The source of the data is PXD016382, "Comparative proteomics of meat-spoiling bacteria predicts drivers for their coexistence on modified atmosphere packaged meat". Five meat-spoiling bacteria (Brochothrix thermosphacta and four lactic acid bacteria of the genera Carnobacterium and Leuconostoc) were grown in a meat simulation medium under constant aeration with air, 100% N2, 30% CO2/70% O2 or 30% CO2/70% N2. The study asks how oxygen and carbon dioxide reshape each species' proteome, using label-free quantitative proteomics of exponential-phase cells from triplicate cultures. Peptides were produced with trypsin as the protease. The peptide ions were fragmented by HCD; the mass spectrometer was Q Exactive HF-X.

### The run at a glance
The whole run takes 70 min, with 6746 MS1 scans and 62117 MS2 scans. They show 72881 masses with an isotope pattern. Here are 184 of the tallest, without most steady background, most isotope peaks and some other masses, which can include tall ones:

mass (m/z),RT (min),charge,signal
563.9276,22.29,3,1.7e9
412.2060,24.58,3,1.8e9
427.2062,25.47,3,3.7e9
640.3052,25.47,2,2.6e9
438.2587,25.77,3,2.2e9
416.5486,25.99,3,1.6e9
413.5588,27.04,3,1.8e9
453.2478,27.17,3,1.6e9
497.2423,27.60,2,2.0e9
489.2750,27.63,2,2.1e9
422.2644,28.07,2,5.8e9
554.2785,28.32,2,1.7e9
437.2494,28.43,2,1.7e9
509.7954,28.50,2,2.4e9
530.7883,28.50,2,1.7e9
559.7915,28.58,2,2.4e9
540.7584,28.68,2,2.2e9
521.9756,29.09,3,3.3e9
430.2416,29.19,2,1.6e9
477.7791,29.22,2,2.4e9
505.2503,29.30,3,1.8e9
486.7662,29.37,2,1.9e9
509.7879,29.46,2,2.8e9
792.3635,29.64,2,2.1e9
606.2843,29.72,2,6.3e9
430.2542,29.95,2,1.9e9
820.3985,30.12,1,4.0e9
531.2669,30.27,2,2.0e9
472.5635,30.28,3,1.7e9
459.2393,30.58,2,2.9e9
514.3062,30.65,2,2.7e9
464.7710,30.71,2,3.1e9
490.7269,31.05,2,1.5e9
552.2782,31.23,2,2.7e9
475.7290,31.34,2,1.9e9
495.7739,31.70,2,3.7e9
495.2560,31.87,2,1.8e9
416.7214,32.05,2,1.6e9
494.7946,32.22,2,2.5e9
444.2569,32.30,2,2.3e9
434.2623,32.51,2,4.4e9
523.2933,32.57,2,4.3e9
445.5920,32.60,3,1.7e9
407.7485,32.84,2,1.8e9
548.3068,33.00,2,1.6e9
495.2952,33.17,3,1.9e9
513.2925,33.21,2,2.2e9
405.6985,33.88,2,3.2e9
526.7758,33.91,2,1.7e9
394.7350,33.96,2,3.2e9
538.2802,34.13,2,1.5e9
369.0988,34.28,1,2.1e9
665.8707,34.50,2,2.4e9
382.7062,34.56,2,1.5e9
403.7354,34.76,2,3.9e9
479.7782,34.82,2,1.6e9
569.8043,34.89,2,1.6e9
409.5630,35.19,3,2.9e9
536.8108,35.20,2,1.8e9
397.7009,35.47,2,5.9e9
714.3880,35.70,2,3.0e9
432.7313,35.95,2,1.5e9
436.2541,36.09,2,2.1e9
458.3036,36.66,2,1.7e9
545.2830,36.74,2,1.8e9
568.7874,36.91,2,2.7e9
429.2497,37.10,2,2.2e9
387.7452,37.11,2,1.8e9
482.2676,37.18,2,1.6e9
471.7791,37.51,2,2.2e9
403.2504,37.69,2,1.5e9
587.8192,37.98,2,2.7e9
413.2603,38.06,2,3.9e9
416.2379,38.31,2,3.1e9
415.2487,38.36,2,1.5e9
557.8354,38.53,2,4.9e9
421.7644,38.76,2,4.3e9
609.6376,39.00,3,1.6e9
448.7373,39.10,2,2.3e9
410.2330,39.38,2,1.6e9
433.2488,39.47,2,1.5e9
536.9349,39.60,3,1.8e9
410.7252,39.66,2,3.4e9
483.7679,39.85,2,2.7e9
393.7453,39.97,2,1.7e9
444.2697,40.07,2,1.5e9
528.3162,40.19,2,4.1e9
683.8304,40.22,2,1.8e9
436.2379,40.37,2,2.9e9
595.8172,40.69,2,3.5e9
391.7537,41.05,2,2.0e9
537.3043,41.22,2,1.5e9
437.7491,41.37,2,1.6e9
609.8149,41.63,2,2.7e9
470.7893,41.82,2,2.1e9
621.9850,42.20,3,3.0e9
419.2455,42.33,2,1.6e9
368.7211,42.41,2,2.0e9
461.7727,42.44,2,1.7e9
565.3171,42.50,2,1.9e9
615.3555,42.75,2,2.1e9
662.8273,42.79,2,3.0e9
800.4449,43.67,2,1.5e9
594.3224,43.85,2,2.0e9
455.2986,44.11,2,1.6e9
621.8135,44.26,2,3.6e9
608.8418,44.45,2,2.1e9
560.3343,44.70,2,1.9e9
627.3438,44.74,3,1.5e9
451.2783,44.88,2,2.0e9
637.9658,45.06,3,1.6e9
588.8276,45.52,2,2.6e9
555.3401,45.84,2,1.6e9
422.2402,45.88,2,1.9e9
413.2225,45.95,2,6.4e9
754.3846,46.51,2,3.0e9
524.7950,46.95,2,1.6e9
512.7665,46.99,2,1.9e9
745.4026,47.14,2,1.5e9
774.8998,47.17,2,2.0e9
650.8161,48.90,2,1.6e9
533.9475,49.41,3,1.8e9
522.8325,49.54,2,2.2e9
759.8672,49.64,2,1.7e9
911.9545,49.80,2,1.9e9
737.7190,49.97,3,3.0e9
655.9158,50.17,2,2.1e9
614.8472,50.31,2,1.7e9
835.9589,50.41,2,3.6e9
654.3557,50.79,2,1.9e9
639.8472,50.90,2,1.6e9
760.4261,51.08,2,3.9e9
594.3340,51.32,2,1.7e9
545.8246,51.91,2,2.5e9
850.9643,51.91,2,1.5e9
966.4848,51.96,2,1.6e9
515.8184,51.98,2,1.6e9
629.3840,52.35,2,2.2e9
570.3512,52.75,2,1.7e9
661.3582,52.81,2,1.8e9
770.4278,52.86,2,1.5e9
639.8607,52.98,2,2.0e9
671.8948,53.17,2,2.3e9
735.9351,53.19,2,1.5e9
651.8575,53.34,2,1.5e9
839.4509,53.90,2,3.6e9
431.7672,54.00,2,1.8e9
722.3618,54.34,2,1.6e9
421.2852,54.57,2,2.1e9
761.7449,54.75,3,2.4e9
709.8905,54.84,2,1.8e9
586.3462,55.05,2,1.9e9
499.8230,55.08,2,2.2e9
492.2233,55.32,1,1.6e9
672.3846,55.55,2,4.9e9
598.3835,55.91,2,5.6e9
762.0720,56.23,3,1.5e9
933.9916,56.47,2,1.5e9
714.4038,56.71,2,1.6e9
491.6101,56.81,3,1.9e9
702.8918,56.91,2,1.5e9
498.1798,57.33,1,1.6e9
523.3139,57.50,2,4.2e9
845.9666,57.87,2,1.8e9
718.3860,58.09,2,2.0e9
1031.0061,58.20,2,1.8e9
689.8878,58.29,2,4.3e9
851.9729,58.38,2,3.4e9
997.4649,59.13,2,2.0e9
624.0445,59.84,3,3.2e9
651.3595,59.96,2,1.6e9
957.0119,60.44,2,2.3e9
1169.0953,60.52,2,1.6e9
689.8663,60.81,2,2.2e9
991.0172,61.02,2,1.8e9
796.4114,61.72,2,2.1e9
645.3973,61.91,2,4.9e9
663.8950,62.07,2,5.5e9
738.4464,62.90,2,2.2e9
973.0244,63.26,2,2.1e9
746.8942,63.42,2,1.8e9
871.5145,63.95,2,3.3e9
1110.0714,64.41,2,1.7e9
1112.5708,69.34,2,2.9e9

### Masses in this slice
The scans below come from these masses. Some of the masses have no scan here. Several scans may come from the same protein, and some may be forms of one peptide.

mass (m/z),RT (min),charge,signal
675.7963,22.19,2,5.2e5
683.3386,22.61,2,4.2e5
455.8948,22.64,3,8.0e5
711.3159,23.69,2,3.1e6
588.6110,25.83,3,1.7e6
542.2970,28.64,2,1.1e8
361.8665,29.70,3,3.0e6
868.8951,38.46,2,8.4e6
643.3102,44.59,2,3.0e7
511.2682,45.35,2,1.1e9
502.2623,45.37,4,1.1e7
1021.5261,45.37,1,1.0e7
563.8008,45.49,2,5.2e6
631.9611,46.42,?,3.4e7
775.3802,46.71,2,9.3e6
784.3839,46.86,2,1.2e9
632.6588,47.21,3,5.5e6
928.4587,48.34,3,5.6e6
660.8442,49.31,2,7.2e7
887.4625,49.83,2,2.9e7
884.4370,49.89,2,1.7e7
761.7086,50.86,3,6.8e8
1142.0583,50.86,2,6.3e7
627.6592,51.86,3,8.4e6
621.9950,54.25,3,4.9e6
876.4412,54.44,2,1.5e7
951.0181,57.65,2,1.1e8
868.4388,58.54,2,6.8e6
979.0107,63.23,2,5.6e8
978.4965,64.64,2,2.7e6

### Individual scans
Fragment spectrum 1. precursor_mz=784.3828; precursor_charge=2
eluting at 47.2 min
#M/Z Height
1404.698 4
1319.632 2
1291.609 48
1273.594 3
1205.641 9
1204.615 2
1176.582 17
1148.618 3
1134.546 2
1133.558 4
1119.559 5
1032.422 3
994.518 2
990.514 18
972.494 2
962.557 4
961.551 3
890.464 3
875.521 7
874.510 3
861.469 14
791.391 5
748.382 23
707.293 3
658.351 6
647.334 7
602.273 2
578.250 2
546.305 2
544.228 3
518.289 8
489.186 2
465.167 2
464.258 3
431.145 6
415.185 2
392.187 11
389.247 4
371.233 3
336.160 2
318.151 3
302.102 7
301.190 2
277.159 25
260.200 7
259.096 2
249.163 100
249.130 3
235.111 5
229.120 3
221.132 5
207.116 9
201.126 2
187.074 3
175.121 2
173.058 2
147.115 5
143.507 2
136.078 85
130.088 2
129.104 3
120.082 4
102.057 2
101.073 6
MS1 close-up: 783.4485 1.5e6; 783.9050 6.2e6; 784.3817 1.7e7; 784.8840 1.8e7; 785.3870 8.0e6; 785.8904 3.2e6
Fragment ions: 147.115 [y1 +K] | 260.200 [y2 +L] | 389.247 [y3 +E] | 518.289 [y4 +E] | 647.334 [y5 +E] | 748.382 [y6 +T] | 861.469 [y7 +I] | 990.514 [y8 +E] | 1119.559 [y9 +E] | 1176.582 [y10 +G] | 1291.609 [y11 +D] | 1404.698 [y12 +L] | 277.159 [b2 +YL] | 392.187 [b3 +D] | 578.250 [b5 +GE] | 707.293 [b6 +E] | 129.104 [y1-H2O] | 130.088 [y1-NH3] | 371.233 [y3-H2O] | 972.494 [y8-H2O] | 1273.594 [y11-H2O] | 249.163 [a2] | 173.058 [int(DG)] | 187.074 [int(GE)] | 201.126 [int(LD-CO)] | 229.120 [int(LD)] | 259.096 [int(EE)] | 302.102 [int(DGE)] | 415.185 [int(LDGE)] | 431.145 [int(DGEE)] | 102.057 [imm. E] | 136.078 [imm. Y]
Best hit: YLDGEEITEEELK
Assignment confidence: 0.99
Close rivals: none close
Source protein: Elongation factor G (fusA, A0A2R7ZU98)

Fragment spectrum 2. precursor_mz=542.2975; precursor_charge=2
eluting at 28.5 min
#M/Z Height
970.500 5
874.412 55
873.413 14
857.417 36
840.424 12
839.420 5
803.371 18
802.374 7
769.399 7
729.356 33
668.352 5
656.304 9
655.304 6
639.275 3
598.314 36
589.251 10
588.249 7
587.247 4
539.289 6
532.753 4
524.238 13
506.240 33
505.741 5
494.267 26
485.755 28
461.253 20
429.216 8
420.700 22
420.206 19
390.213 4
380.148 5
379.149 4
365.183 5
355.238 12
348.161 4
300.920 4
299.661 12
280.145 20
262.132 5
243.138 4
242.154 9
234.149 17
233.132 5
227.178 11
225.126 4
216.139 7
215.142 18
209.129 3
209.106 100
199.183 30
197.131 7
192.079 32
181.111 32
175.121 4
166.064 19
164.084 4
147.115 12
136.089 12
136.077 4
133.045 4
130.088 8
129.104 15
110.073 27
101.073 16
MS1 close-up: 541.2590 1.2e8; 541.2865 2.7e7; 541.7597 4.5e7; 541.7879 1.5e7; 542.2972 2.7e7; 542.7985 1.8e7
Fragment ions: 175.121 [y1 +R] | 390.213 [y3 +NT] | 461.253 [y4 +A] | 598.314 [y5 +H] | 299.661 [y5++] | 729.356 [y6 +M] | 365.183 [y6++] | 857.417 [y7 +Q] | 429.216 [y7++] | 970.500 [y8 +L] | 485.755 [y8++] | 227.178 [b2 +IL] | 355.238 [b3 +Q] | 420.206 [y7-H2O++] | 420.700 [y7-NH3++] | 199.183 [a2] | 101.073 [imm. Q] | 110.073 [imm. H]
Best hit: ILQMHANTR
Assignment confidence: 0.99
Close rivals: none close
Source protein: Elongation factor G (fusA, A0A2R7ZU98)

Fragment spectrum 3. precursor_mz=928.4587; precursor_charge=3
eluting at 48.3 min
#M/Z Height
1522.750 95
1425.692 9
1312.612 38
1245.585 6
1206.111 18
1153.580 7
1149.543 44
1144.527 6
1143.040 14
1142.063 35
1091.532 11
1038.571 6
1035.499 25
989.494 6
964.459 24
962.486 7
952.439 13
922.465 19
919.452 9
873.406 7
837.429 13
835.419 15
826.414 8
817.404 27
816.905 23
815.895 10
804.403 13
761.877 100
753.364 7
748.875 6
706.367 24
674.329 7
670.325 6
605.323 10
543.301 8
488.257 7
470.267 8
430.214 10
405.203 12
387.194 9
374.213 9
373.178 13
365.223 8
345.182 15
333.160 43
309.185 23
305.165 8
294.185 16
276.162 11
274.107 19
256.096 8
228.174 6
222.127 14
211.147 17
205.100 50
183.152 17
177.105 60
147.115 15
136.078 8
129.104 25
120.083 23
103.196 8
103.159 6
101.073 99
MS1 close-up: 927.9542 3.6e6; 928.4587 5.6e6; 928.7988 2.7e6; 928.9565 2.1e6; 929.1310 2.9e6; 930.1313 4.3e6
Fragment ions: 147.115 [y1 +K] | 294.185 [y2 +F] | 365.223 [y3 +A] | 1038.571 [y10] | 962.486 [y18++] | 1091.532 [y20++ +EE] | 1142.063 [y21++ +T] | 1206.111 [y22++ +K] | 837.429 [y23+++ +V] | 274.107 [b3 +GTD] | 373.178 [b4 +V] | 674.329 [b12++] | 815.895 [b15++ +PAD] | 873.406 [b16++ +D] | 952.439 [b18++ +SA] | 1245.585 [b24++] | 129.104 [y1-H2O] | 256.096 [b3-H2O] | 1144.527 [b22-H2O++] | 345.182 [a4] | 922.465 [prec-H2O+++] | 120.083 [imm. F]
Best hit: GTDVKTEEETTRPADDSAPFASLAFK
Assignment confidence: 0.90
Close rivals: none close
Source protein: Elongation factor G (fusA, A0A2R7ZU98)
Likely co-fragmented peptide: GFQPLYNAEETSIEEK, 2+, precursor 927.95. Ions: 205.100 [b2] | 333.160 [b3] | 405.203 [y3] | 430.214 [b4] | 543.301 [b5] | 605.323 [y5] | 706.367 [b6] | 835.419 [y7] | 964.459 [y8] | 1035.499 [y9] | 1149.543 [b10] | 1312.612 [y11] | 1425.692 [y12] | 1522.750 [y13]

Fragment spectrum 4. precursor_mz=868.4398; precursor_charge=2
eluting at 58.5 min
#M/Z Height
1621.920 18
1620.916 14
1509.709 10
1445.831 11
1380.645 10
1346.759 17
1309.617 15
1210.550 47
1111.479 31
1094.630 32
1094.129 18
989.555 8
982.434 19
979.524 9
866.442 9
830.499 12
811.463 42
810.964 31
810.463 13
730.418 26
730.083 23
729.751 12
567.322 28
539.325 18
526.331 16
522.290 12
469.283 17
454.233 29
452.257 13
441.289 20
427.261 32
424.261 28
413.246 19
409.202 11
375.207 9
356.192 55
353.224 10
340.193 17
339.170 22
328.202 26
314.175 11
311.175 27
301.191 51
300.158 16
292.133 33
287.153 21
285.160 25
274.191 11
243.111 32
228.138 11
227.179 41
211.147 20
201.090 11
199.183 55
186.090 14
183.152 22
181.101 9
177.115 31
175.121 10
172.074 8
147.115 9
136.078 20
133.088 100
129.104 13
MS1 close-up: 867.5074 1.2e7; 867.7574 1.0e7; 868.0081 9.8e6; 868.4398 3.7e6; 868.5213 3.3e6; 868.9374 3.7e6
Fragment ions: 147.115 [y1 +K] | 409.202 [y3 +MM] | 522.290 [y4 +L] | 982.434 [y8] | 1111.479 [y9 +E] | 1210.550 [y10 +V] | 1309.617 [y11 +V] | 1509.709 [y13 +EA] | 227.179 [b2 +LI] | 427.261 [b4 +EA] | 526.331 [b5 +V] | 129.104 [y1-H2O] | 199.183 [a2] | 300.158 [int(EAV)] | 314.175 [int(IEA)] | 413.246 [int(IEAV)]
Best hit: LIEAVVETDEDLMMK
Assignment confidence: 0.99
Close rivals: none close
Source protein: Elongation factor G (fusA, A0A2R7ZU98)

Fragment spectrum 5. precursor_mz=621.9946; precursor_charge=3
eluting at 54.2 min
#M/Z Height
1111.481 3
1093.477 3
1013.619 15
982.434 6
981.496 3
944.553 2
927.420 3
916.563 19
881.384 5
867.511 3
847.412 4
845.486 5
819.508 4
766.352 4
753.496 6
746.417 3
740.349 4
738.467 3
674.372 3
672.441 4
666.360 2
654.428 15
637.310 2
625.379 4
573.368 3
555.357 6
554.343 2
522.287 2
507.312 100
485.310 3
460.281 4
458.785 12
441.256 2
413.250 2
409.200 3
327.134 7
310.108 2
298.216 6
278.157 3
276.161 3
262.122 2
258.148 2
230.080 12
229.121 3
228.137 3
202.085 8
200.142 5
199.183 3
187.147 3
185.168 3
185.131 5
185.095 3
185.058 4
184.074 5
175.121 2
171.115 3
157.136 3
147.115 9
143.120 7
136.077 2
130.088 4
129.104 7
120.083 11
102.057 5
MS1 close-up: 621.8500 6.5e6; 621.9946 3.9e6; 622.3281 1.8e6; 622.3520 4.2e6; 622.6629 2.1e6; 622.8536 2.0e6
Compared with scan 4, the neutral mass is about 128.10 Da heavier. Recurring here: that scan's y1, y3, y4, y8 and y9. Moved by the same mass: scan 4's b4 to 555.357 (b5 here), b5 to 654.428 (b6 here).
Fragment ions: 147.115 [y1 +K] | 278.157 [y2 +M] | 409.200 [y3 +M] | 522.287 [y4 +L] | 637.310 [y5 +D] | 766.352 [y6 +E] | 881.384 [y7 +D] | 982.434 [y8 +T] | 1111.481 [y9 +E] | 555.357 [b5] | 654.428 [b6 +V] | 753.496 [b7 +V] | 129.104 [y1-H2O] | 130.088 [y1-NH3] | 1093.477 [y9-H2O] | 102.057 [imm. E]
Best hit: KLIEAVVETDEDLMMK
Assignment confidence: 0.99
Close rivals: none close
Source protein: Elongation factor G (fusA, A0A2R7ZU98)
Likely co-fragmented peptide: NDPPFVIAIEK, 2+, precursor 621.85. Ions: 230.080 [b2] | 276.161 [y2] | 327.134 [b3] | 460.281 [y4] | 573.368 [y5] | 672.441 [y6] | 819.508 [y7] | 916.563 [y8] | 1013.619 [y9]

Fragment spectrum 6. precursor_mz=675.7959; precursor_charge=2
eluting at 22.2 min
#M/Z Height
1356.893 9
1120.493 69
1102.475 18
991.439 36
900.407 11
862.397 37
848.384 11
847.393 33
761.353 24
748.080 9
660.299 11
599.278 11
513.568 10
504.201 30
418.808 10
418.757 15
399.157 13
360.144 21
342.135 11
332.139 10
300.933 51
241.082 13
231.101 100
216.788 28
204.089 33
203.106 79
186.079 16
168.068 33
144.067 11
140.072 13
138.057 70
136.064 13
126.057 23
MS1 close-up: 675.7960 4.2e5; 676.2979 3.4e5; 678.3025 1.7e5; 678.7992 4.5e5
Fragment ions: 504.201 [y5] | 660.299 [y6 +R] | 761.353 [y7 +T] | 862.397 [y8 +T] | 991.439 [y9 +E] | 1120.493 [y10 +E] | 231.101 [b2 +TE] | 360.144 [b3 +E] | 847.393 [b7] | 1102.475 [y10-H2O] | 342.135 [b3-H2O] | 203.106 [a2] | 399.157 [int(PADD)]
Best hit: TEEETTRPADDS
Assignment confidence: 0.99
Close rivals: none close
Source protein: Elongation factor G (fusA, A0A2R7ZU98)

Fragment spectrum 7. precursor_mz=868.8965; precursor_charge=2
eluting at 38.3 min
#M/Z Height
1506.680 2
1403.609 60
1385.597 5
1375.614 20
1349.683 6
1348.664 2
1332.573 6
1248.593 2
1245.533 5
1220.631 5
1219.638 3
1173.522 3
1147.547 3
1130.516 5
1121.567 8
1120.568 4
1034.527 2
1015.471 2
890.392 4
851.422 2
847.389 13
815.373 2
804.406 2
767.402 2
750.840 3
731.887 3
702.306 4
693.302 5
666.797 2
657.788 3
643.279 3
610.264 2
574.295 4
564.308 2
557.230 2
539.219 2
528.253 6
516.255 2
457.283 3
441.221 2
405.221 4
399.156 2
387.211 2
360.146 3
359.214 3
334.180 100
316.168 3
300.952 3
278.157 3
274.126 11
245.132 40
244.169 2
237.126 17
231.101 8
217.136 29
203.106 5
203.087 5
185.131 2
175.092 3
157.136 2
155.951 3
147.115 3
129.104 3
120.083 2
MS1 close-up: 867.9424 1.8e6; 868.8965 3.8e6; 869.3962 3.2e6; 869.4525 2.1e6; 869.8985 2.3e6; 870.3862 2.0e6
Compared with scan 6, the neutral mass is about 386.20 Da heavier. Recurring here: scan 6's b2, b3 and b7. Moved by the same mass: scan 6's y5 to 890.392 (y9 here), y7 to 1147.547 (y11 here), y8 to 1248.593 (y12 here), y10 to 1506.680 (y14 here).
Fragment ions: 237.126 [y2 +FA] | 334.180 [y3 +P] | 405.221 [y4 +A] | 890.392 [y9] | 1147.547 [y11 +TR] | 1248.593 [y12 +T] | 1506.680 [y14 +EE] | 231.101 [b2 +TE] | 360.146 [b3 +E] | 847.389 [b7] | 1015.471 [b9 +PA] | 1130.516 [b10 +D] | 1245.533 [b11 +D] | 1332.573 [b12 +S] | 666.797 [b12++] | 1403.609 [b13 +A] | 702.306 [b13++] | 750.840 [b14++ +P] | 316.168 [y3-H2O] | 387.211 [y4-H2O] | 657.788 [b12-H2O++] | 1385.597 [b13-H2O] | 693.302 [b13-H2O++] | 815.373 [b15-H2O++] | 203.106 [a2] | 1375.614 [a13] | 217.136 [int(PF-CO)] | 245.132 [int(PF)] | 399.156 [int(PADD)] | 557.230 [int(PADDSA)] | 120.083 [imm. F]
Best hit: TEEETTRPADDSAPFA
Assignment confidence: 0.99
Close rivals: none close
Source protein: Elongation factor G (fusA, A0A2R7ZU98)

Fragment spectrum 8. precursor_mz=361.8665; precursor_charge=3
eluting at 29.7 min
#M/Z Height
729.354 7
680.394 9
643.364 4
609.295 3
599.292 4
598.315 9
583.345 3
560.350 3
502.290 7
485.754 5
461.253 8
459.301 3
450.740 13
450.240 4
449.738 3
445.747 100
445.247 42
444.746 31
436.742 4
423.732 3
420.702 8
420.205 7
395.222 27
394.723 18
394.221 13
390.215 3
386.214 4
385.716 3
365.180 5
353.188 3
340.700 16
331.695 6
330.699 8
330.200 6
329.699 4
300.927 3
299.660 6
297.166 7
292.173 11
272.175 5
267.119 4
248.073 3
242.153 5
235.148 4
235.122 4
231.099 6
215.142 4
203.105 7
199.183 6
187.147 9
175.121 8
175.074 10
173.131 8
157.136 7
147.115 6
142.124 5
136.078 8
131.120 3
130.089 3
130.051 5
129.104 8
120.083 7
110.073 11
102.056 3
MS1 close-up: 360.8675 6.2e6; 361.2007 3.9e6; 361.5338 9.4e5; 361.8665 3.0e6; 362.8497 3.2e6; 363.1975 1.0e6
The same neutral mass as scan 2, at another charge. Recurring here: scan 2's y1, y3, y4, y5, y5++, y6, y6++ and y8++.
Fragment ions: 175.121 [y1 +R] | 390.215 [y3 +NT] | 461.253 [y4 +A] | 598.315 [y5 +H] | 299.660 [y5++] | 729.354 [y6 +M] | 365.180 [y6++] | 485.754 [y8++ +LQ] | 420.205 [y7-H2O++] | 420.702 [y7-NH3++] | 199.183 [a2] | 110.073 [imm. H]
Best hit: ILQMHANTR
Assignment confidence: 0.90
Close rivals: none close
Source protein: Elongation factor G (fusA, A0A2R7ZU98)

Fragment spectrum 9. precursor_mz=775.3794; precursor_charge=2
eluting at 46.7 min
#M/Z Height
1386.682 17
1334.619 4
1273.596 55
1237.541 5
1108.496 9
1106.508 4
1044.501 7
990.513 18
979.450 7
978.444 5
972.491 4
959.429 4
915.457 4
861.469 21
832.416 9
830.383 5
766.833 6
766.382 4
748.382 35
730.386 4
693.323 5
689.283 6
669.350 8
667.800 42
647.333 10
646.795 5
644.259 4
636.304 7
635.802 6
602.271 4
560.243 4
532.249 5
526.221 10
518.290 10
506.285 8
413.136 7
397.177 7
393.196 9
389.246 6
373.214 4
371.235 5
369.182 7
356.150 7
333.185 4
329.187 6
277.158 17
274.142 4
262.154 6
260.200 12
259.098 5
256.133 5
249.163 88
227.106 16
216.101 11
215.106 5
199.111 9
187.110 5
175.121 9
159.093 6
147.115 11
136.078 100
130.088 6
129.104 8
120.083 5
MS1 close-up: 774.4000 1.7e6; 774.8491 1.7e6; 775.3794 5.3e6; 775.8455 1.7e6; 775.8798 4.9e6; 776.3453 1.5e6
Relative to scan 1, this peptide measures about 18.01 Da lighter. Shared peaks include that scan's y1, y2, y3, y4, y5, y6, y7 and y8. Shifted by that mass: that scan's b5 to 560.243, b6 to 689.283, y11 to 1273.596, y12 to 1386.682.
Fragment ions: 147.115 [y1 +K] | 260.200 [y2 +L] | 389.246 [y3 +E] | 518.290 [y4 +E] | 647.333 [y5 +E] | 748.382 [y6 +T] | 861.469 [y7 +I] | 990.513 [y8 +E] | 1273.596 [y11 +D(-h2o)GE] | 1386.682 [y12 +L] | 277.158 [b2 +YL] | 560.243 [b5 +D(-h2o)GE] | 689.283 [b6 +E] | 129.104 [y1-H2O] | 130.088 [y1-NH3] | 371.235 [y3-H2O] | 249.163 [a2] | 532.249 [a5] | 259.098 [int(EE)] | 397.177 [int(LD(-h2o)GE)] | 413.136 [int(D(-h2o)GEE)] | 136.078 [imm. Y]
Best hit: YLD(-h2o)GEEITEEELK
Assignment confidence: 0.60
Close rivals: YLDGE(-h2o)EITEEELK (0.30)
The peaks do not settle the modification site.
Source protein: Elongation factor G (fusA, A0A2R7ZU98)

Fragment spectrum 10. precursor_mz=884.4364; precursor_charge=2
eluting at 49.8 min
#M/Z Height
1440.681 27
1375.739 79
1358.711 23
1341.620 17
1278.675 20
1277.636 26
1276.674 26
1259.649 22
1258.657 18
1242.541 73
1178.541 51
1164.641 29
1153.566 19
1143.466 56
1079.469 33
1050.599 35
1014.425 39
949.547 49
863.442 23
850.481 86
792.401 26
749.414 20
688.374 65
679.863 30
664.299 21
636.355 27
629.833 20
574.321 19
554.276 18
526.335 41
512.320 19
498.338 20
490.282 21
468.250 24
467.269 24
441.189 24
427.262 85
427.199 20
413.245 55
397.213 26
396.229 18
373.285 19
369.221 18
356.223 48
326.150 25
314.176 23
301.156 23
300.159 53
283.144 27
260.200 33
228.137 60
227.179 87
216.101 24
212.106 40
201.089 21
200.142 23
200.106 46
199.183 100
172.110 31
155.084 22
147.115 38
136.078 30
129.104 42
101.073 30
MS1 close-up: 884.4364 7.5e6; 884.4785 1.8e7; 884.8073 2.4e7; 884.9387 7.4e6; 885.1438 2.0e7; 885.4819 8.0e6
Against scan 4, this peptide measures about 31.99 Da heavier. The peaks in common include scan 4's b2, b4, b5 and y1. Moved by the same mass: scan 4's y3 to 441.189, y4 to 554.276, y8 to 1014.425, y9 to 1143.466, y10 to 1242.541.
Fragment ions: 147.115 [y1 +K] | 441.189 [y3 +M(ox)M(ox)] | 554.276 [y4 +L] | 1014.425 [y8] | 1143.466 [y9 +E] | 1242.541 [y10 +V] | 1341.620 [y11 +V] | 227.179 [b2 +LI] | 356.223 [b3 +E] | 427.262 [b4 +A] | 526.335 [b5 +V] | 129.104 [y1-H2O] | 1079.469 [y9-CH4SO] | 1178.541 [y10-CH4SO] | 199.183 [a2] | 498.338 [a5] | 300.159 [int(EAV)] | 314.176 [int(IEA)] | 413.245 [int(IEAV)]
Best hit: LIEAVVETDEDLM(ox)M(ox)K
Assignment confidence: 0.99
Close rivals: none close
Source protein: Elongation factor G (fusA, A0A2R7ZU98)

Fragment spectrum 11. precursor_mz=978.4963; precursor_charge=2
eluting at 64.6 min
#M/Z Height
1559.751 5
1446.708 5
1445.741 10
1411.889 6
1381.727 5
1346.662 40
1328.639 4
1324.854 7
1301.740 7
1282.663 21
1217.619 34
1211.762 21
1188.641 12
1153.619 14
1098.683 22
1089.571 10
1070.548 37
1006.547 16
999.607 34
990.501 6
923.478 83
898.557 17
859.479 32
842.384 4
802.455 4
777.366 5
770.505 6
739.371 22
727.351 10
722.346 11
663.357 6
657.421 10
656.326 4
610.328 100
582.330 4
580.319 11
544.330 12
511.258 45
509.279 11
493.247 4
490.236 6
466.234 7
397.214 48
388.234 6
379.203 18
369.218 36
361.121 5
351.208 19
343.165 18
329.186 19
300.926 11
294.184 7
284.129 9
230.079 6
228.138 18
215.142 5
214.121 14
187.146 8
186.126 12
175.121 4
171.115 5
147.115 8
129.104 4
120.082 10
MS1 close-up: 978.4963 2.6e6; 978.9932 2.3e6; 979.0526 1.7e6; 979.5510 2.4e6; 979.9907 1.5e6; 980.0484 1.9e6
Fragment ions: 147.115 [y1 +K] | 294.184 [y2 +F] | 509.279 [y5 +GSA] | 580.319 [y6 +A] | 727.351 [y7 +M(ox)] | 923.478 [y9 +PV] | 1070.548 [y10 +F] | 1217.619 [y11 +F] | 1346.662 [y12 +E] | 1445.741 [y13 +V] | 284.129 [b3 +(pyro)-QAT] | 397.214 [b4 +I] | 511.258 [b5 +N] | 610.328 [b6 +V] | 739.371 [b7 +E] | 129.104 [y1-H2O] | 663.357 [y7-CH4SO] | 859.479 [y9-CH4SO] | 1006.547 [y10-CH4SO] | 1282.663 [y12-CH4SO] | 1381.727 [y13-CH4SO] | 379.203 [b4-H2O] | 493.247 [b5-H2O] | 722.346 [b7-NH3] | 369.218 [a4] | 582.330 [a6] | 186.126 [int(NV-CO)] | 187.146 [int(TI-CO)] | 214.121 [int(NV)] | 215.142 [int(TI)] | 228.138 [int(IN)] | 329.186 [int(TIN)] | 343.165 [int(NVE)] | 490.236 [int(NVEF)] | 120.082 [imm. F]
Best hit: (pyro)-QATINVEFFPVM(ox)AGSAFK
Assignment confidence: 0.99
Close rivals: none close
Source protein: Elongation factor G (fusA, A0A2R7ZU98)
Likely co-fragmented peptide: VAEQDLIVVDALNFDAPK, 2+, precursor 979.04. Ions: 171.115 [b2] | 990.501 [y9] | 1089.571 [y10] | 1153.619 [b11] | 1188.641 [y11]

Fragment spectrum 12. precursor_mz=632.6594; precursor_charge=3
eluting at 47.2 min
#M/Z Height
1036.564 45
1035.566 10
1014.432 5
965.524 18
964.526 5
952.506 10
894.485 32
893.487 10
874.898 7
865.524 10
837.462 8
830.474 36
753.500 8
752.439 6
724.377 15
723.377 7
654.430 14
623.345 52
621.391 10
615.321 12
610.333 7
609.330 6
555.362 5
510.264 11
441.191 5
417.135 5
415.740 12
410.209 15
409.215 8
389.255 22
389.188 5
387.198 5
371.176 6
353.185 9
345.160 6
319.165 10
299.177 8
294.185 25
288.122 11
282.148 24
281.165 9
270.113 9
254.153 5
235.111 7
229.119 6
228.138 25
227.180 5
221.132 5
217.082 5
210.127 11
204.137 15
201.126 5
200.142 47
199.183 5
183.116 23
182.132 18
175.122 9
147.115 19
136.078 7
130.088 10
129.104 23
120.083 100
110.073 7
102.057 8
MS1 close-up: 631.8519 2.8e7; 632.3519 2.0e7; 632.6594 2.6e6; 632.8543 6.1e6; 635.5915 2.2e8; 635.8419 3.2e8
Against scan 5, the neutral mass is about 31.99 Da heavier. Shared peaks include that scan's b5, b6, b7 and y1. Shifted by that mass: scan 5's y3 to 441.191, y8 to 1014.432.
Fragment ions: 147.115 [y1 +K] | 441.191 [y3 +M(ox)M(ox)] | 1014.432 [y8] | 555.362 [b5] | 654.430 [b6 +V] | 753.500 [b7 +V] | 129.104 [y1-H2O] | 130.088 [y1-NH3] | 865.524 [b8-NH3] | 102.057 [imm. E]
Best hit: KLIEAVVETDEDLM(ox)M(ox)K
Assignment confidence: 0.90
Close rivals: none close
Source protein: Elongation factor G (fusA, A0A2R7ZU98)
Likely co-fragmented peptide: QVAAGLNVTDFK, 2+, precursor 631.85. Ions: 228.138 [b2] | 294.185 [y2] | 299.177 [b3] | 409.215 [y3] | 510.264 [y4] | 723.377 [y6] | 893.487 [y8] | 964.526 [y9] | 1035.566 [y10]

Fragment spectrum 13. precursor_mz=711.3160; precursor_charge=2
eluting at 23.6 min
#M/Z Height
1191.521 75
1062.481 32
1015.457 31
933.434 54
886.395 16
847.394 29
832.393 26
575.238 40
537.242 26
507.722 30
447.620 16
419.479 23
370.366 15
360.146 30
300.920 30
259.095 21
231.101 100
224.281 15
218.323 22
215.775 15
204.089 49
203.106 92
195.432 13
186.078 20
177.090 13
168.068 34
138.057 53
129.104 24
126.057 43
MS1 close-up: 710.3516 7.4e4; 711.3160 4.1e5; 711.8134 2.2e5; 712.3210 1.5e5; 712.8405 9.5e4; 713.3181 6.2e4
Relative to scan 6, this peptide measures about 71.04 Da heavier. Shared peaks include that scan's b2, b3 and b7. Shifted by that mass: that scan's y5 to 575.238 (y6 here), y7 to 832.393 (y8 here), y8 to 933.434 (y9 here), y9 to 1062.481 (y10 here), y10 to 1191.521 (y11 here).
Fragment ions: 177.090 [y2 +SA] | 575.238 [y6] | 832.393 [y8 +TR] | 933.434 [y9 +T] | 1062.481 [y10 +E] | 1191.521 [y11 +E] | 231.101 [b2 +TE] | 360.146 [b3 +E] | 847.394 [b7] | 203.106 [a2] | 259.095 [int(EE)]
Best hit: TEEETTRPADDSA
Assignment confidence: 0.99
Close rivals: none close
Source protein: Elongation factor G (fusA, A0A2R7ZU98)

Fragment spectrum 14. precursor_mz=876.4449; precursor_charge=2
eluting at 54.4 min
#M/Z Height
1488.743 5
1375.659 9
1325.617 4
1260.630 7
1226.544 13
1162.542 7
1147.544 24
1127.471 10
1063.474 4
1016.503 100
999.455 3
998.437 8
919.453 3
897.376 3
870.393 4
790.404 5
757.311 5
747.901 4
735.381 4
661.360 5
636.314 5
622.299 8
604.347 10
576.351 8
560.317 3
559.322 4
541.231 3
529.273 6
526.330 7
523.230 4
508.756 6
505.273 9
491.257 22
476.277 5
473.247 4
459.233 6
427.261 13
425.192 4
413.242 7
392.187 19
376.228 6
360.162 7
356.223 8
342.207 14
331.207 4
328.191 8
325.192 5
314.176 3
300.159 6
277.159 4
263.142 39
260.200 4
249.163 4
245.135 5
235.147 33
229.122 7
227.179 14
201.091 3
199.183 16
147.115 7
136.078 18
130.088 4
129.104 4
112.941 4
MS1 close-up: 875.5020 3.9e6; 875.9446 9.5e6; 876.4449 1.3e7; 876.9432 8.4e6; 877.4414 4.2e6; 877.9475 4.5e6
Against scan 10, the neutral mass is about 15.98 Da lighter. Shared peaks include scan 10's b2, b3, b4, b5 and y1. Shifted by that mass: scan 10's y8 to 998.437, y9 to 1127.471, y10 to 1226.544, y11 to 1325.617.
Fragment ions: 147.115 [y1 +K] | 425.192 [y3 +M(ox)M] | 897.376 [y7] | 998.437 [y8 +T] | 1127.471 [y9 +E] | 1226.544 [y10 +V] | 1325.617 [y11 +V] | 227.179 [b2 +LI] | 356.223 [b3 +E] | 427.261 [b4 +A] | 526.330 [b5 +V] | 129.104 [y1-H2O] | 130.088 [y1-NH3] | 1063.474 [y9-CH4SO] | 1162.542 [y10-CH4SO] | 199.183 [a2]
Best hit: LIEAVVETDEDLM(ox)MK
Assignment confidence: 0.50
Close rivals: LIEAVVETDEDLMM(ox)K (0.40)
The peaks do not settle the modification site.
Source protein: Elongation factor G (fusA, A0A2R7ZU98)
Likely co-fragmented peptide: VYLDLMPEENASEIK, 2+, precursor 875.93. Ions: 260.200 [y2] | 263.142 [b2] | 376.228 [b3] | 476.277 [y4] | 491.257 [b4] | 661.360 [y6] | 735.381 [b6] | 790.404 [y7] | 919.453 [y8] | 1016.503 [y9] | 1147.544 [y10] | 1260.630 [y11] | 1375.659 [y12] | 1488.743 [y13]

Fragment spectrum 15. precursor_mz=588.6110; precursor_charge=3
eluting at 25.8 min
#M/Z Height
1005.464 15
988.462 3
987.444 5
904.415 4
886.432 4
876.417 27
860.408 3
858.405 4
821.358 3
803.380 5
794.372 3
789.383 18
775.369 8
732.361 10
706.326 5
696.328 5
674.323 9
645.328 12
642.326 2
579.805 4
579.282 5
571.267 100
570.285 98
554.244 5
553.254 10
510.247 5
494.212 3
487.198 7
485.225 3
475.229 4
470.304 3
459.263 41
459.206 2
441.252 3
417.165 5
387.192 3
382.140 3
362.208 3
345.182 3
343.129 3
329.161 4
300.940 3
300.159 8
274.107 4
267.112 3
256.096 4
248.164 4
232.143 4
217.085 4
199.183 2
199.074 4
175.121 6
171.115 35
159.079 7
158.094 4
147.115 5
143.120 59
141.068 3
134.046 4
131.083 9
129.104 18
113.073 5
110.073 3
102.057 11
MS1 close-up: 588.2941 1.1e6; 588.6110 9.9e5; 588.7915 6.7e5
Fragment ions: 134.046 [y1 +D] | 417.165 [y4 +PAD] | 674.323 [y6 +TR] | 775.369 [y7 +T] | 904.415 [y8 +E] | 696.328 [y12++] | 803.380 [y14++ +DV] | 159.079 [b2 +GT] | 274.107 [b3 +D] | 860.408 [b8] | 794.372 [y14-H2O++] | 141.068 [b2-H2O] | 256.096 [b3-H2O] | 131.083 [a2] | 102.057 [imm. E]
Best hit: GTDVKTEEETTRPADD
Assignment confidence: 0.90
Close rivals: none close
Source protein: Elongation factor G (fusA, A0A2R7ZU98)

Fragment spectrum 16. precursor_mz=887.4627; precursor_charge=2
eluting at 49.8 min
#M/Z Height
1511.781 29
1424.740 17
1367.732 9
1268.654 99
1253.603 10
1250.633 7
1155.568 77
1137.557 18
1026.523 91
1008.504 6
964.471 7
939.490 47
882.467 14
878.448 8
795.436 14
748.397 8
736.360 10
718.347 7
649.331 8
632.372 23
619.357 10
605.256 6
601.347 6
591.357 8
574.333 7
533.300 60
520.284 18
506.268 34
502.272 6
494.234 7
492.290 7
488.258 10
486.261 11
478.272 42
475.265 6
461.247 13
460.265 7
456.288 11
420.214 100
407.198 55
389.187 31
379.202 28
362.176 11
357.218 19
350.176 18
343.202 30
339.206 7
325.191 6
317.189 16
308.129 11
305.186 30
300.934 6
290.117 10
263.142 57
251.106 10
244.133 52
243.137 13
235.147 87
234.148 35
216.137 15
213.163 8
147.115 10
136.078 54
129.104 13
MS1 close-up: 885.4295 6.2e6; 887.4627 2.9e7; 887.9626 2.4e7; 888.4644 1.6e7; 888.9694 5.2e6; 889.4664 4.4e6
Fragment ions: 147.115 [y1 +K] | 234.148 [y2 +S] | 305.186 [y3 +A] | 420.214 [y4 +N(deam)] | 533.300 [y5 +L] | 632.372 [y6 +V] | 795.436 [y7 +Y] | 882.467 [y8 +S] | 939.490 [y9 +G] | 1026.523 [y10 +S] | 1155.568 [y11 +E] | 1268.654 [y12 +L] | 1367.732 [y13 +V] | 1424.740 [y14 +G] | 1511.781 [y15 +S] | 263.142 [b2 +VY] | 350.176 [b3 +S] | 407.198 [b4 +G] | 506.268 [b5 +V] | 619.357 [b6 +L] | 748.397 [b7 +E] | 129.104 [y1-H2O] | 216.137 [y2-H2O] | 461.247 [y9-H2O++] | 1008.504 [y10-H2O] | 1137.557 [y11-H2O] | 1250.633 [y12-H2O] | 389.187 [b4-H2O] | 488.258 [b5-H2O] | 601.347 [b6-H2O] | 235.147 [a2] | 379.202 [a4] | 478.272 [a5] | 591.357 [a6] | 878.448 [prec-H2O++] | 213.163 [int(VL)] | 243.137 [int(LE)] | 244.133 [int(SGV)] | 251.106 [int(YS)] | 290.117 [int(YSG-H2O)] | 308.129 [int(YSG)] | 357.218 [int(SGVL)] | 136.078 [imm. Y]
Best hit: VYSGVLESGSYVLN(deam)ASK
Assignment confidence: 0.99
Close rivals: none close
Source protein: Elongation factor G (fusA, A0A2R7ZU98)

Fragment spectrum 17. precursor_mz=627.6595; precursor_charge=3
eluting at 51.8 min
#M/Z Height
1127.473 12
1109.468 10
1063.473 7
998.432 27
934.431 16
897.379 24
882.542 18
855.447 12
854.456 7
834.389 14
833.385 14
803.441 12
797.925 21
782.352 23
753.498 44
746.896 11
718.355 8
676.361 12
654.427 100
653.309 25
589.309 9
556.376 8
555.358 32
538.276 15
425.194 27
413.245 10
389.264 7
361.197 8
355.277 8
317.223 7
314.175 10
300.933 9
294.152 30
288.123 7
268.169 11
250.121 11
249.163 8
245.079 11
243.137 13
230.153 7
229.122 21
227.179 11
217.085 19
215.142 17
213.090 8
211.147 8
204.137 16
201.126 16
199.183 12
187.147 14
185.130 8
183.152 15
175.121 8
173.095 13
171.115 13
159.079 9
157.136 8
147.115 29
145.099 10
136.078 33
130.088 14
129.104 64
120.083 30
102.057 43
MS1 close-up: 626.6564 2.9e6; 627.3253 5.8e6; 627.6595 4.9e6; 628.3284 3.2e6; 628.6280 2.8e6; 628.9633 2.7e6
Fragment ions: 147.115 [y1 +K] | 294.152 [y2 +M(ox)] | 425.194 [y3 +M] | 538.276 [y4 +L] | 653.309 [y5 +D] | 782.352 [y6 +E] | 897.379 [y7 +D] | 998.432 [y8 +T] | 1127.473 [y9 +E] | 355.277 [b3 +KLI] | 555.358 [b5 +EA] | 654.427 [b6 +V] | 753.498 [b7 +V] | 882.542 [b8 +E] | 129.104 [y1-H2O] | 130.088 [y1-NH3] | 230.153 [y2-CH4SO] | 361.197 [y3-CH4SO] | 589.309 [y5-CH4SO] | 718.355 [y6-CH4SO] | 833.385 [y7-CH4SO] | 934.431 [y8-CH4SO] | 1063.473 [y9-CH4SO] | 1109.468 [y9-H2O] | 314.175 [int(IEA)] | 413.245 [int(IEAV)] | 102.057 [imm. E] | 834.389 [y7-CH4SO M+1]
Best hit: KLIEAVVETDEDLMM(ox)K as its M+1 isotope
Assignment confidence: 0.95
Close rivals: none close
Source protein: Elongation factor G (fusA, A0A2R7ZU98)

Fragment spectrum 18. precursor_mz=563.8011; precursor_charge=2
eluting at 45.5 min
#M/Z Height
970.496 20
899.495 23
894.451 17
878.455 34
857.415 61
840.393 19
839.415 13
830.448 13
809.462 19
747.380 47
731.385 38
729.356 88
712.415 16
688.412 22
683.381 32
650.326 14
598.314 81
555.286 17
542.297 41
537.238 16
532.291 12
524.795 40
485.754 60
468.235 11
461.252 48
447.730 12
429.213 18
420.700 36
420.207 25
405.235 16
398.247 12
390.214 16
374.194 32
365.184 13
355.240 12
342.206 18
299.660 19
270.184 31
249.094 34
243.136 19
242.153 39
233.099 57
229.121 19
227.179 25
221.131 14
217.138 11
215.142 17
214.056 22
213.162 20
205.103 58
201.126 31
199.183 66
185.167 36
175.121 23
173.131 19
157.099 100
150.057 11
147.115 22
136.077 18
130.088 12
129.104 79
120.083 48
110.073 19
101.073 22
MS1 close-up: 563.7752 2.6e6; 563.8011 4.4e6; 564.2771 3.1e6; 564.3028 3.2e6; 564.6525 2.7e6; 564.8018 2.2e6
Compared with scan 2, the neutral mass is about 43.01 Da heavier. Shared peaks include that scan's y5, y5++, y6, y6++, y7, y7++, y8 and y8++. Shifted by that mass: scan 2's b2 to 270.184, b3 to 398.247.
Fragment ions: 175.121 [y1 +R] | 390.214 [y3 +NT] | 461.252 [y4 +A] | 598.314 [y5 +H] | 299.660 [y5++] | 729.356 [y6 +M] | 365.184 [y6++] | 857.415 [y7 +Q] | 429.213 [y7++] | 970.496 [y8 +L] | 485.754 [y8++] | 157.099 [b1 +(carb)-I] | 270.184 [b2 +L] | 398.247 [b3 +Q] | 840.393 [y7-NH3] | 420.207 [y7-H2O++] | 420.700 [y7-NH3++] | 129.104 [a1] | 555.286 [prec-NH3++] | 242.153 [int(LQ)] | 101.073 [imm. Q] | 110.073 [imm. H]
Best hit: (carb)-ILQMHANTR
Assignment confidence: 0.85
Close rivals: none close
Source protein: Elongation factor G (fusA, A0A2R7ZU98)

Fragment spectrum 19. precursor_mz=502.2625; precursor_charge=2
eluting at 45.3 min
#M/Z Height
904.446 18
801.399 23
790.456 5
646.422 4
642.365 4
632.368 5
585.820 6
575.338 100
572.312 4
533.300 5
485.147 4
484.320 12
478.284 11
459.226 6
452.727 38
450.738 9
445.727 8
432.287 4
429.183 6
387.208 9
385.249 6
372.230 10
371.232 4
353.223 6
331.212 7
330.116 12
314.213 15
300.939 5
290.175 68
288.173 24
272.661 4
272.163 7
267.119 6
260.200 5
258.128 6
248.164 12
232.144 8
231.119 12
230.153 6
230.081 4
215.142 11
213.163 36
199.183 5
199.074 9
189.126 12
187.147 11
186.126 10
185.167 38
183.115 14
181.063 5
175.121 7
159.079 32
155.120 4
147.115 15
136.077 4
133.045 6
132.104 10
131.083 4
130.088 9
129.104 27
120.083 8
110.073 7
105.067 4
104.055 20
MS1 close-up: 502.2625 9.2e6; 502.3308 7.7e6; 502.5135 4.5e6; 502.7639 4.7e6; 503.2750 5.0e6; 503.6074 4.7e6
Fragment ions: 175.121 [y1 +R] | 232.144 [y2 +G] | 331.212 [y3 +V] | 478.284 [y4 +F] | 575.338 [y5 +P] | 288.173 [y5++] | 387.208 [y7++ +TD(-h2o)] | 904.446 [y8 +M] | 452.727 [y8++] | 231.119 [b2 +VM] | 429.183 [b4 +TD(-h2o)] | 330.116 [int(MTD(-h2o))] | 104.055 [imm. M] | 120.083 [imm. F]
Best hit: VMTD(-h2o)PFVGR
Assignment confidence: 0.45
Close rivals: VMT(-h2o)DPFVGR (0.45)
The peaks do not settle the modification site.
Source protein: Elongation factor G (fusA, A0A2R7ZU98)

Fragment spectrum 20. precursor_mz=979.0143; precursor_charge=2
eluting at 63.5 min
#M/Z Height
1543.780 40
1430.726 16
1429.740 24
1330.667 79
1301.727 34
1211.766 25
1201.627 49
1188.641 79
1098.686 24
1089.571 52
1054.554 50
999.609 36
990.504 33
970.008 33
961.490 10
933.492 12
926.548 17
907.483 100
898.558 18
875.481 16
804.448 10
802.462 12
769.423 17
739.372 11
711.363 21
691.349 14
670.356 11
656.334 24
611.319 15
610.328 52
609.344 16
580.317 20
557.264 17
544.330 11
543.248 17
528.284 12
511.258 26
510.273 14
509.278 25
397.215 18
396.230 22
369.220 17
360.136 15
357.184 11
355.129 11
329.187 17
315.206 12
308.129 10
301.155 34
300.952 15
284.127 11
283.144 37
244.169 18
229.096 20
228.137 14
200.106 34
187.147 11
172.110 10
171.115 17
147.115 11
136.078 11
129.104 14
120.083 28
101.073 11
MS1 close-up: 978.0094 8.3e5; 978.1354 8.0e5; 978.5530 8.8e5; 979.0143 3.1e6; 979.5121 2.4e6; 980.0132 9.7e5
Relative to scan 11, the neutral mass is about 1.04 Da heavier. The peaks in common include scan 11's y1, y5 and y6.
Fragment ions: 147.115 [y1 +K] | 509.278 [y5] | 580.317 [y6 +A] | 711.363 [y7 +M] | 907.483 [y9 +PV] | 1054.554 [y10 +F] | 1201.627 [y11 +F] | 1330.667 [y12 +E] | 1429.740 [y13 +V] | 1543.780 [y14 +N] | 200.106 [b2 +QA] | 301.155 [b3 +T] | 528.284 [b5 +IN] | 129.104 [y1-H2O] | 283.144 [b3-H2O] | 284.127 [b3-NH3] | 396.230 [b4-H2O] | 397.215 [b4-NH3] | 510.273 [b5-H2O] | 511.258 [b5-NH3] | 609.344 [b6-H2O] | 610.328 [b6-NH3] | 739.372 [b7-NH3] | 1430.726 [b13-H2O] | 101.073 [a1] | 172.110 [a2] | 970.008 [prec-H2O++] | 228.137 [int(IN)] | 329.187 [int(TIN)] | 120.083 [imm. F]
Best hit: QATINVEFFPVMAGSAFK
Assignment confidence: 0.99
Close rivals: none close
Source protein: Elongation factor G (fusA, A0A2R7ZU98)

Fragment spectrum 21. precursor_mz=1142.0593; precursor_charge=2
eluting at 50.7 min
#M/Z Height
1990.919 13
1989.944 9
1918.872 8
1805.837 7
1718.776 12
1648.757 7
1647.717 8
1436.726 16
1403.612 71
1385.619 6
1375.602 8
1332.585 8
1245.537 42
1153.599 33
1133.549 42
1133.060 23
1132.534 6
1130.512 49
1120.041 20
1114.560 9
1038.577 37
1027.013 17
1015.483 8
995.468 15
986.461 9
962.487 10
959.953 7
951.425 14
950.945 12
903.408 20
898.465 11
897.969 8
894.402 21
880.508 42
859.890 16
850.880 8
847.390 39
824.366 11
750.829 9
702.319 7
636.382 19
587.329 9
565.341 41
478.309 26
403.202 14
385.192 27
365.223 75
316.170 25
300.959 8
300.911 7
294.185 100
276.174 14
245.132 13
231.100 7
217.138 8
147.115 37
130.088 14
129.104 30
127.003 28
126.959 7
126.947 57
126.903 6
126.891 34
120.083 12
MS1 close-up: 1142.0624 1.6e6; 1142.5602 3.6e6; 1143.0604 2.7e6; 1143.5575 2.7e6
Relative to scan 3, this peptide measures about 500.25 Da lighter. Recurring here: scan 3's y1, y2, y3, y10 and y18++. Moved by the same mass, divided by the ion's charge: that scan's b24++ to 995.468 (b19++ here).
Fragment ions: 147.115 [y1 +K] | 294.185 [y2 +F] | 365.223 [y3 +A] | 478.309 [y4 +L] | 565.341 [y5 +S] | 636.382 [y6 +A] | 880.508 [y8 +PF] | 1038.577 [y10 +SA] | 1153.599 [y11 +D] | 1436.726 [y14 +PAD] | 897.969 [y17++ +TTR] | 962.487 [y18++ +E] | 1027.013 [y19++ +E] | 231.100 [b2 +TE] | 847.390 [b7] | 1015.483 [b9 +PA] | 1130.512 [b10 +D] | 1245.537 [b11 +D] | 1332.585 [b12 +S] | 1403.612 [b13 +A] | 750.829 [b14++ +P] | 824.366 [b15++ +F] | 1718.776 [b16 +A] | 859.890 [b16++] | 903.408 [b17++ +S] | 959.953 [b18++ +L] | 1989.944 [b19 +A] | 995.468 [b19++] | 129.104 [y1-H2O] | 130.088 [y1-NH3] | 276.174 [y2-H2O] | 850.880 [b16-H2O++] | 894.402 [b17-H2O++] | 950.945 [b18-H2O++] | 986.461 [b19-H2O++] | 1133.060 [prec-H2O++] | 1133.549 [prec-NH3++] | 217.138 [int(PF-CO)] | 245.132 [int(PF)] | 316.170 [int(APF)] | 403.202 [int(SAPF)] | 587.329 [int(PFASLA)] | 120.083 [imm. F] | 898.465 [y17++ M+1]
Best hit: TEEETTRPADDSAPFASLAFK
Assignment confidence: 0.99
Close rivals: none close
Source protein: Elongation factor G (fusA, A0A2R7ZU98)

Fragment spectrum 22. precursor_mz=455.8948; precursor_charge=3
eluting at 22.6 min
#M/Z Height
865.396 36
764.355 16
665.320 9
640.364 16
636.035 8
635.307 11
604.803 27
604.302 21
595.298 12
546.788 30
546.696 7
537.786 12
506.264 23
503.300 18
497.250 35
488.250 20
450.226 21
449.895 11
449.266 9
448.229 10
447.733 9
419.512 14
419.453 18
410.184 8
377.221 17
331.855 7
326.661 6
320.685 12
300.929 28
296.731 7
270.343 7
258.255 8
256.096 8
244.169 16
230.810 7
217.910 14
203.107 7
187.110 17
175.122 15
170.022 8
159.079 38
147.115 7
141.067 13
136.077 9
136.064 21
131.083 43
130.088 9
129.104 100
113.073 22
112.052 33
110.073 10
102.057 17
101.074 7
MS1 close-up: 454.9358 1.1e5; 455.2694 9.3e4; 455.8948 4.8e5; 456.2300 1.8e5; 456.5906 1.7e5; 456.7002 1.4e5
Relative to scan 15, this peptide measures about 398.15 Da lighter. Shared peaks include that scan's b2. Moved by the same mass, divided by the ion's charge: that scan's y7 to 377.221 (y3 here), y8 to 506.264 (y4 here), y12++ to 497.250 (y8++ here), y14++ to 604.302 (y10++ here).
Fragment ions: 175.122 [y1 +R] | 377.221 [y3 +TT] | 506.264 [y4 +E] | 635.307 [y5 +E] | 764.355 [y6 +E] | 865.396 [y7 +T] | 497.250 [y8++ +K] | 546.788 [y9++ +V] | 604.302 [y10++ +D] | 159.079 [b2 +GT] | 488.250 [y4-H2O] | 537.786 [y9-H2O++] | 595.298 [y10-H2O++] | 141.067 [b2-H2O] | 256.096 [b3-H2O] | 131.083 [a2] | 449.895 [prec-H2O+++] | 102.057 [imm. E] | 604.803 [y10++ M+1]
Best hit: GTDVKTEEETTR
Assignment confidence: 0.99
Close rivals: none close
Source protein: Elongation factor G (fusA, A0A2R7ZU98)

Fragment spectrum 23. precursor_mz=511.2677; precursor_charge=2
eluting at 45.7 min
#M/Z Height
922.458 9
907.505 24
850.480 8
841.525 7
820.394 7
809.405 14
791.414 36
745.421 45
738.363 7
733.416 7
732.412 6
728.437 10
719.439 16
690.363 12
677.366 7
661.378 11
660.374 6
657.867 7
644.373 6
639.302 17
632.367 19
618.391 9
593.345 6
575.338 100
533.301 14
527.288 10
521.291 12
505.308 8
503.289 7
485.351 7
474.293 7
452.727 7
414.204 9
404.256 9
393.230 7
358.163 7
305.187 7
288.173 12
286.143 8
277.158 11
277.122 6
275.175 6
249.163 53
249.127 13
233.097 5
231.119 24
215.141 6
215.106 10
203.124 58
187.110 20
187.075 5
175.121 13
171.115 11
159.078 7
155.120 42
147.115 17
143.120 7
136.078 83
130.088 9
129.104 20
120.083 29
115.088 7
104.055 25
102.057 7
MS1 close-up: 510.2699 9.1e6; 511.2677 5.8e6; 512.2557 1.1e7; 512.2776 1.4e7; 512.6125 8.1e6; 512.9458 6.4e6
Fragment ions: 175.121 [y1 +R] | 575.338 [y5] | 288.173 [y5++] | 690.363 [y6 +D] | 791.414 [y7 +T] | 922.458 [y8 +M] | 231.119 [b2 +VM] | 452.727 [y8-H2O++] | 203.124 [a2] | 104.055 [imm. M] | 120.083 [imm. F]
Best hit: VMTDPFVGR
Assignment confidence: 0.99
Close rivals: none close
Source protein: Elongation factor G (fusA, A0A2R7ZU98)

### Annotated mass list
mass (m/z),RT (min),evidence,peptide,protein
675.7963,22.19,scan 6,TEEETTRPADDS,fusA
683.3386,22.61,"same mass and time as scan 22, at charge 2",GTDVKTEEETTR,fusA
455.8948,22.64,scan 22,GTDVKTEEETTR,fusA
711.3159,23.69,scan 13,TEEETTRPADDSA,fusA
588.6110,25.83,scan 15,GTDVKTEEETTRPADD,fusA
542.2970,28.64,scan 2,ILQMHANTR,fusA
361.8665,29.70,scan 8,ILQMHANTR,fusA
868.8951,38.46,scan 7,TEEETTRPADDSAPFA,fusA
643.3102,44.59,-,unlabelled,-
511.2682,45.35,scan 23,VMTDPFVGR,fusA
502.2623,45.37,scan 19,VMTD(-h2o)PFVGR (site uncertain),fusA
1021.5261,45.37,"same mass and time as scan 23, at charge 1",VMTDPFVGR,fusA
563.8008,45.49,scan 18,(carb)-ILQMHANTR,fusA
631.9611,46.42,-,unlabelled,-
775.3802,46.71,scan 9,YLD(-h2o)GEEITEEELK (site uncertain),fusA
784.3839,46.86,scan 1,YLDGEEITEEELK,fusA
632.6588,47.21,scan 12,KLIEAVVETDEDLM(ox)M(ox)K,fusA
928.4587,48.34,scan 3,GTDVKTEEETTRPADDSAPFASLAFK,fusA
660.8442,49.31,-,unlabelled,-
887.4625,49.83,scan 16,VYSGVLESGSYVLN(deam)ASK,fusA
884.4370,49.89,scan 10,LIEAVVETDEDLM(ox)M(ox)K,fusA
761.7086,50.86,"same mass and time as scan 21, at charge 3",TEEETTRPADDSAPFASLAFK,fusA
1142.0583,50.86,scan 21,TEEETTRPADDSAPFASLAFK,fusA
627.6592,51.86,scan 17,KLIEAVVETDEDLMM(ox)K as its M+1 isotope,fusA
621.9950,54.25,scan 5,KLIEAVVETDEDLMMK,fusA
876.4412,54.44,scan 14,LIEAVVETDEDLM(ox)MK (site uncertain),fusA
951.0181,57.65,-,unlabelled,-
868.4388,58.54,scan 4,LIEAVVETDEDLMMK,fusA
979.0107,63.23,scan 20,QATINVEFFPVMAGSAFK,fusA
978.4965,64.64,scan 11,(pyro)-QATINVEFFPVM(ox)AGSAFK,fusA

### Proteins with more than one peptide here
- Scans 1, 2, 3, 4, 5, 6, 7, 8, 9, 10, 11, 12, 13, 14, 15, 16, 17, 18, 19, 20, 21, 22 and 23: 14 peptides of Elongation factor G (fusA, A0A2R7ZU98). These scans cover residues 214-242, 247-264, 290-324, 330-346 and 355-363 of its 693 residues.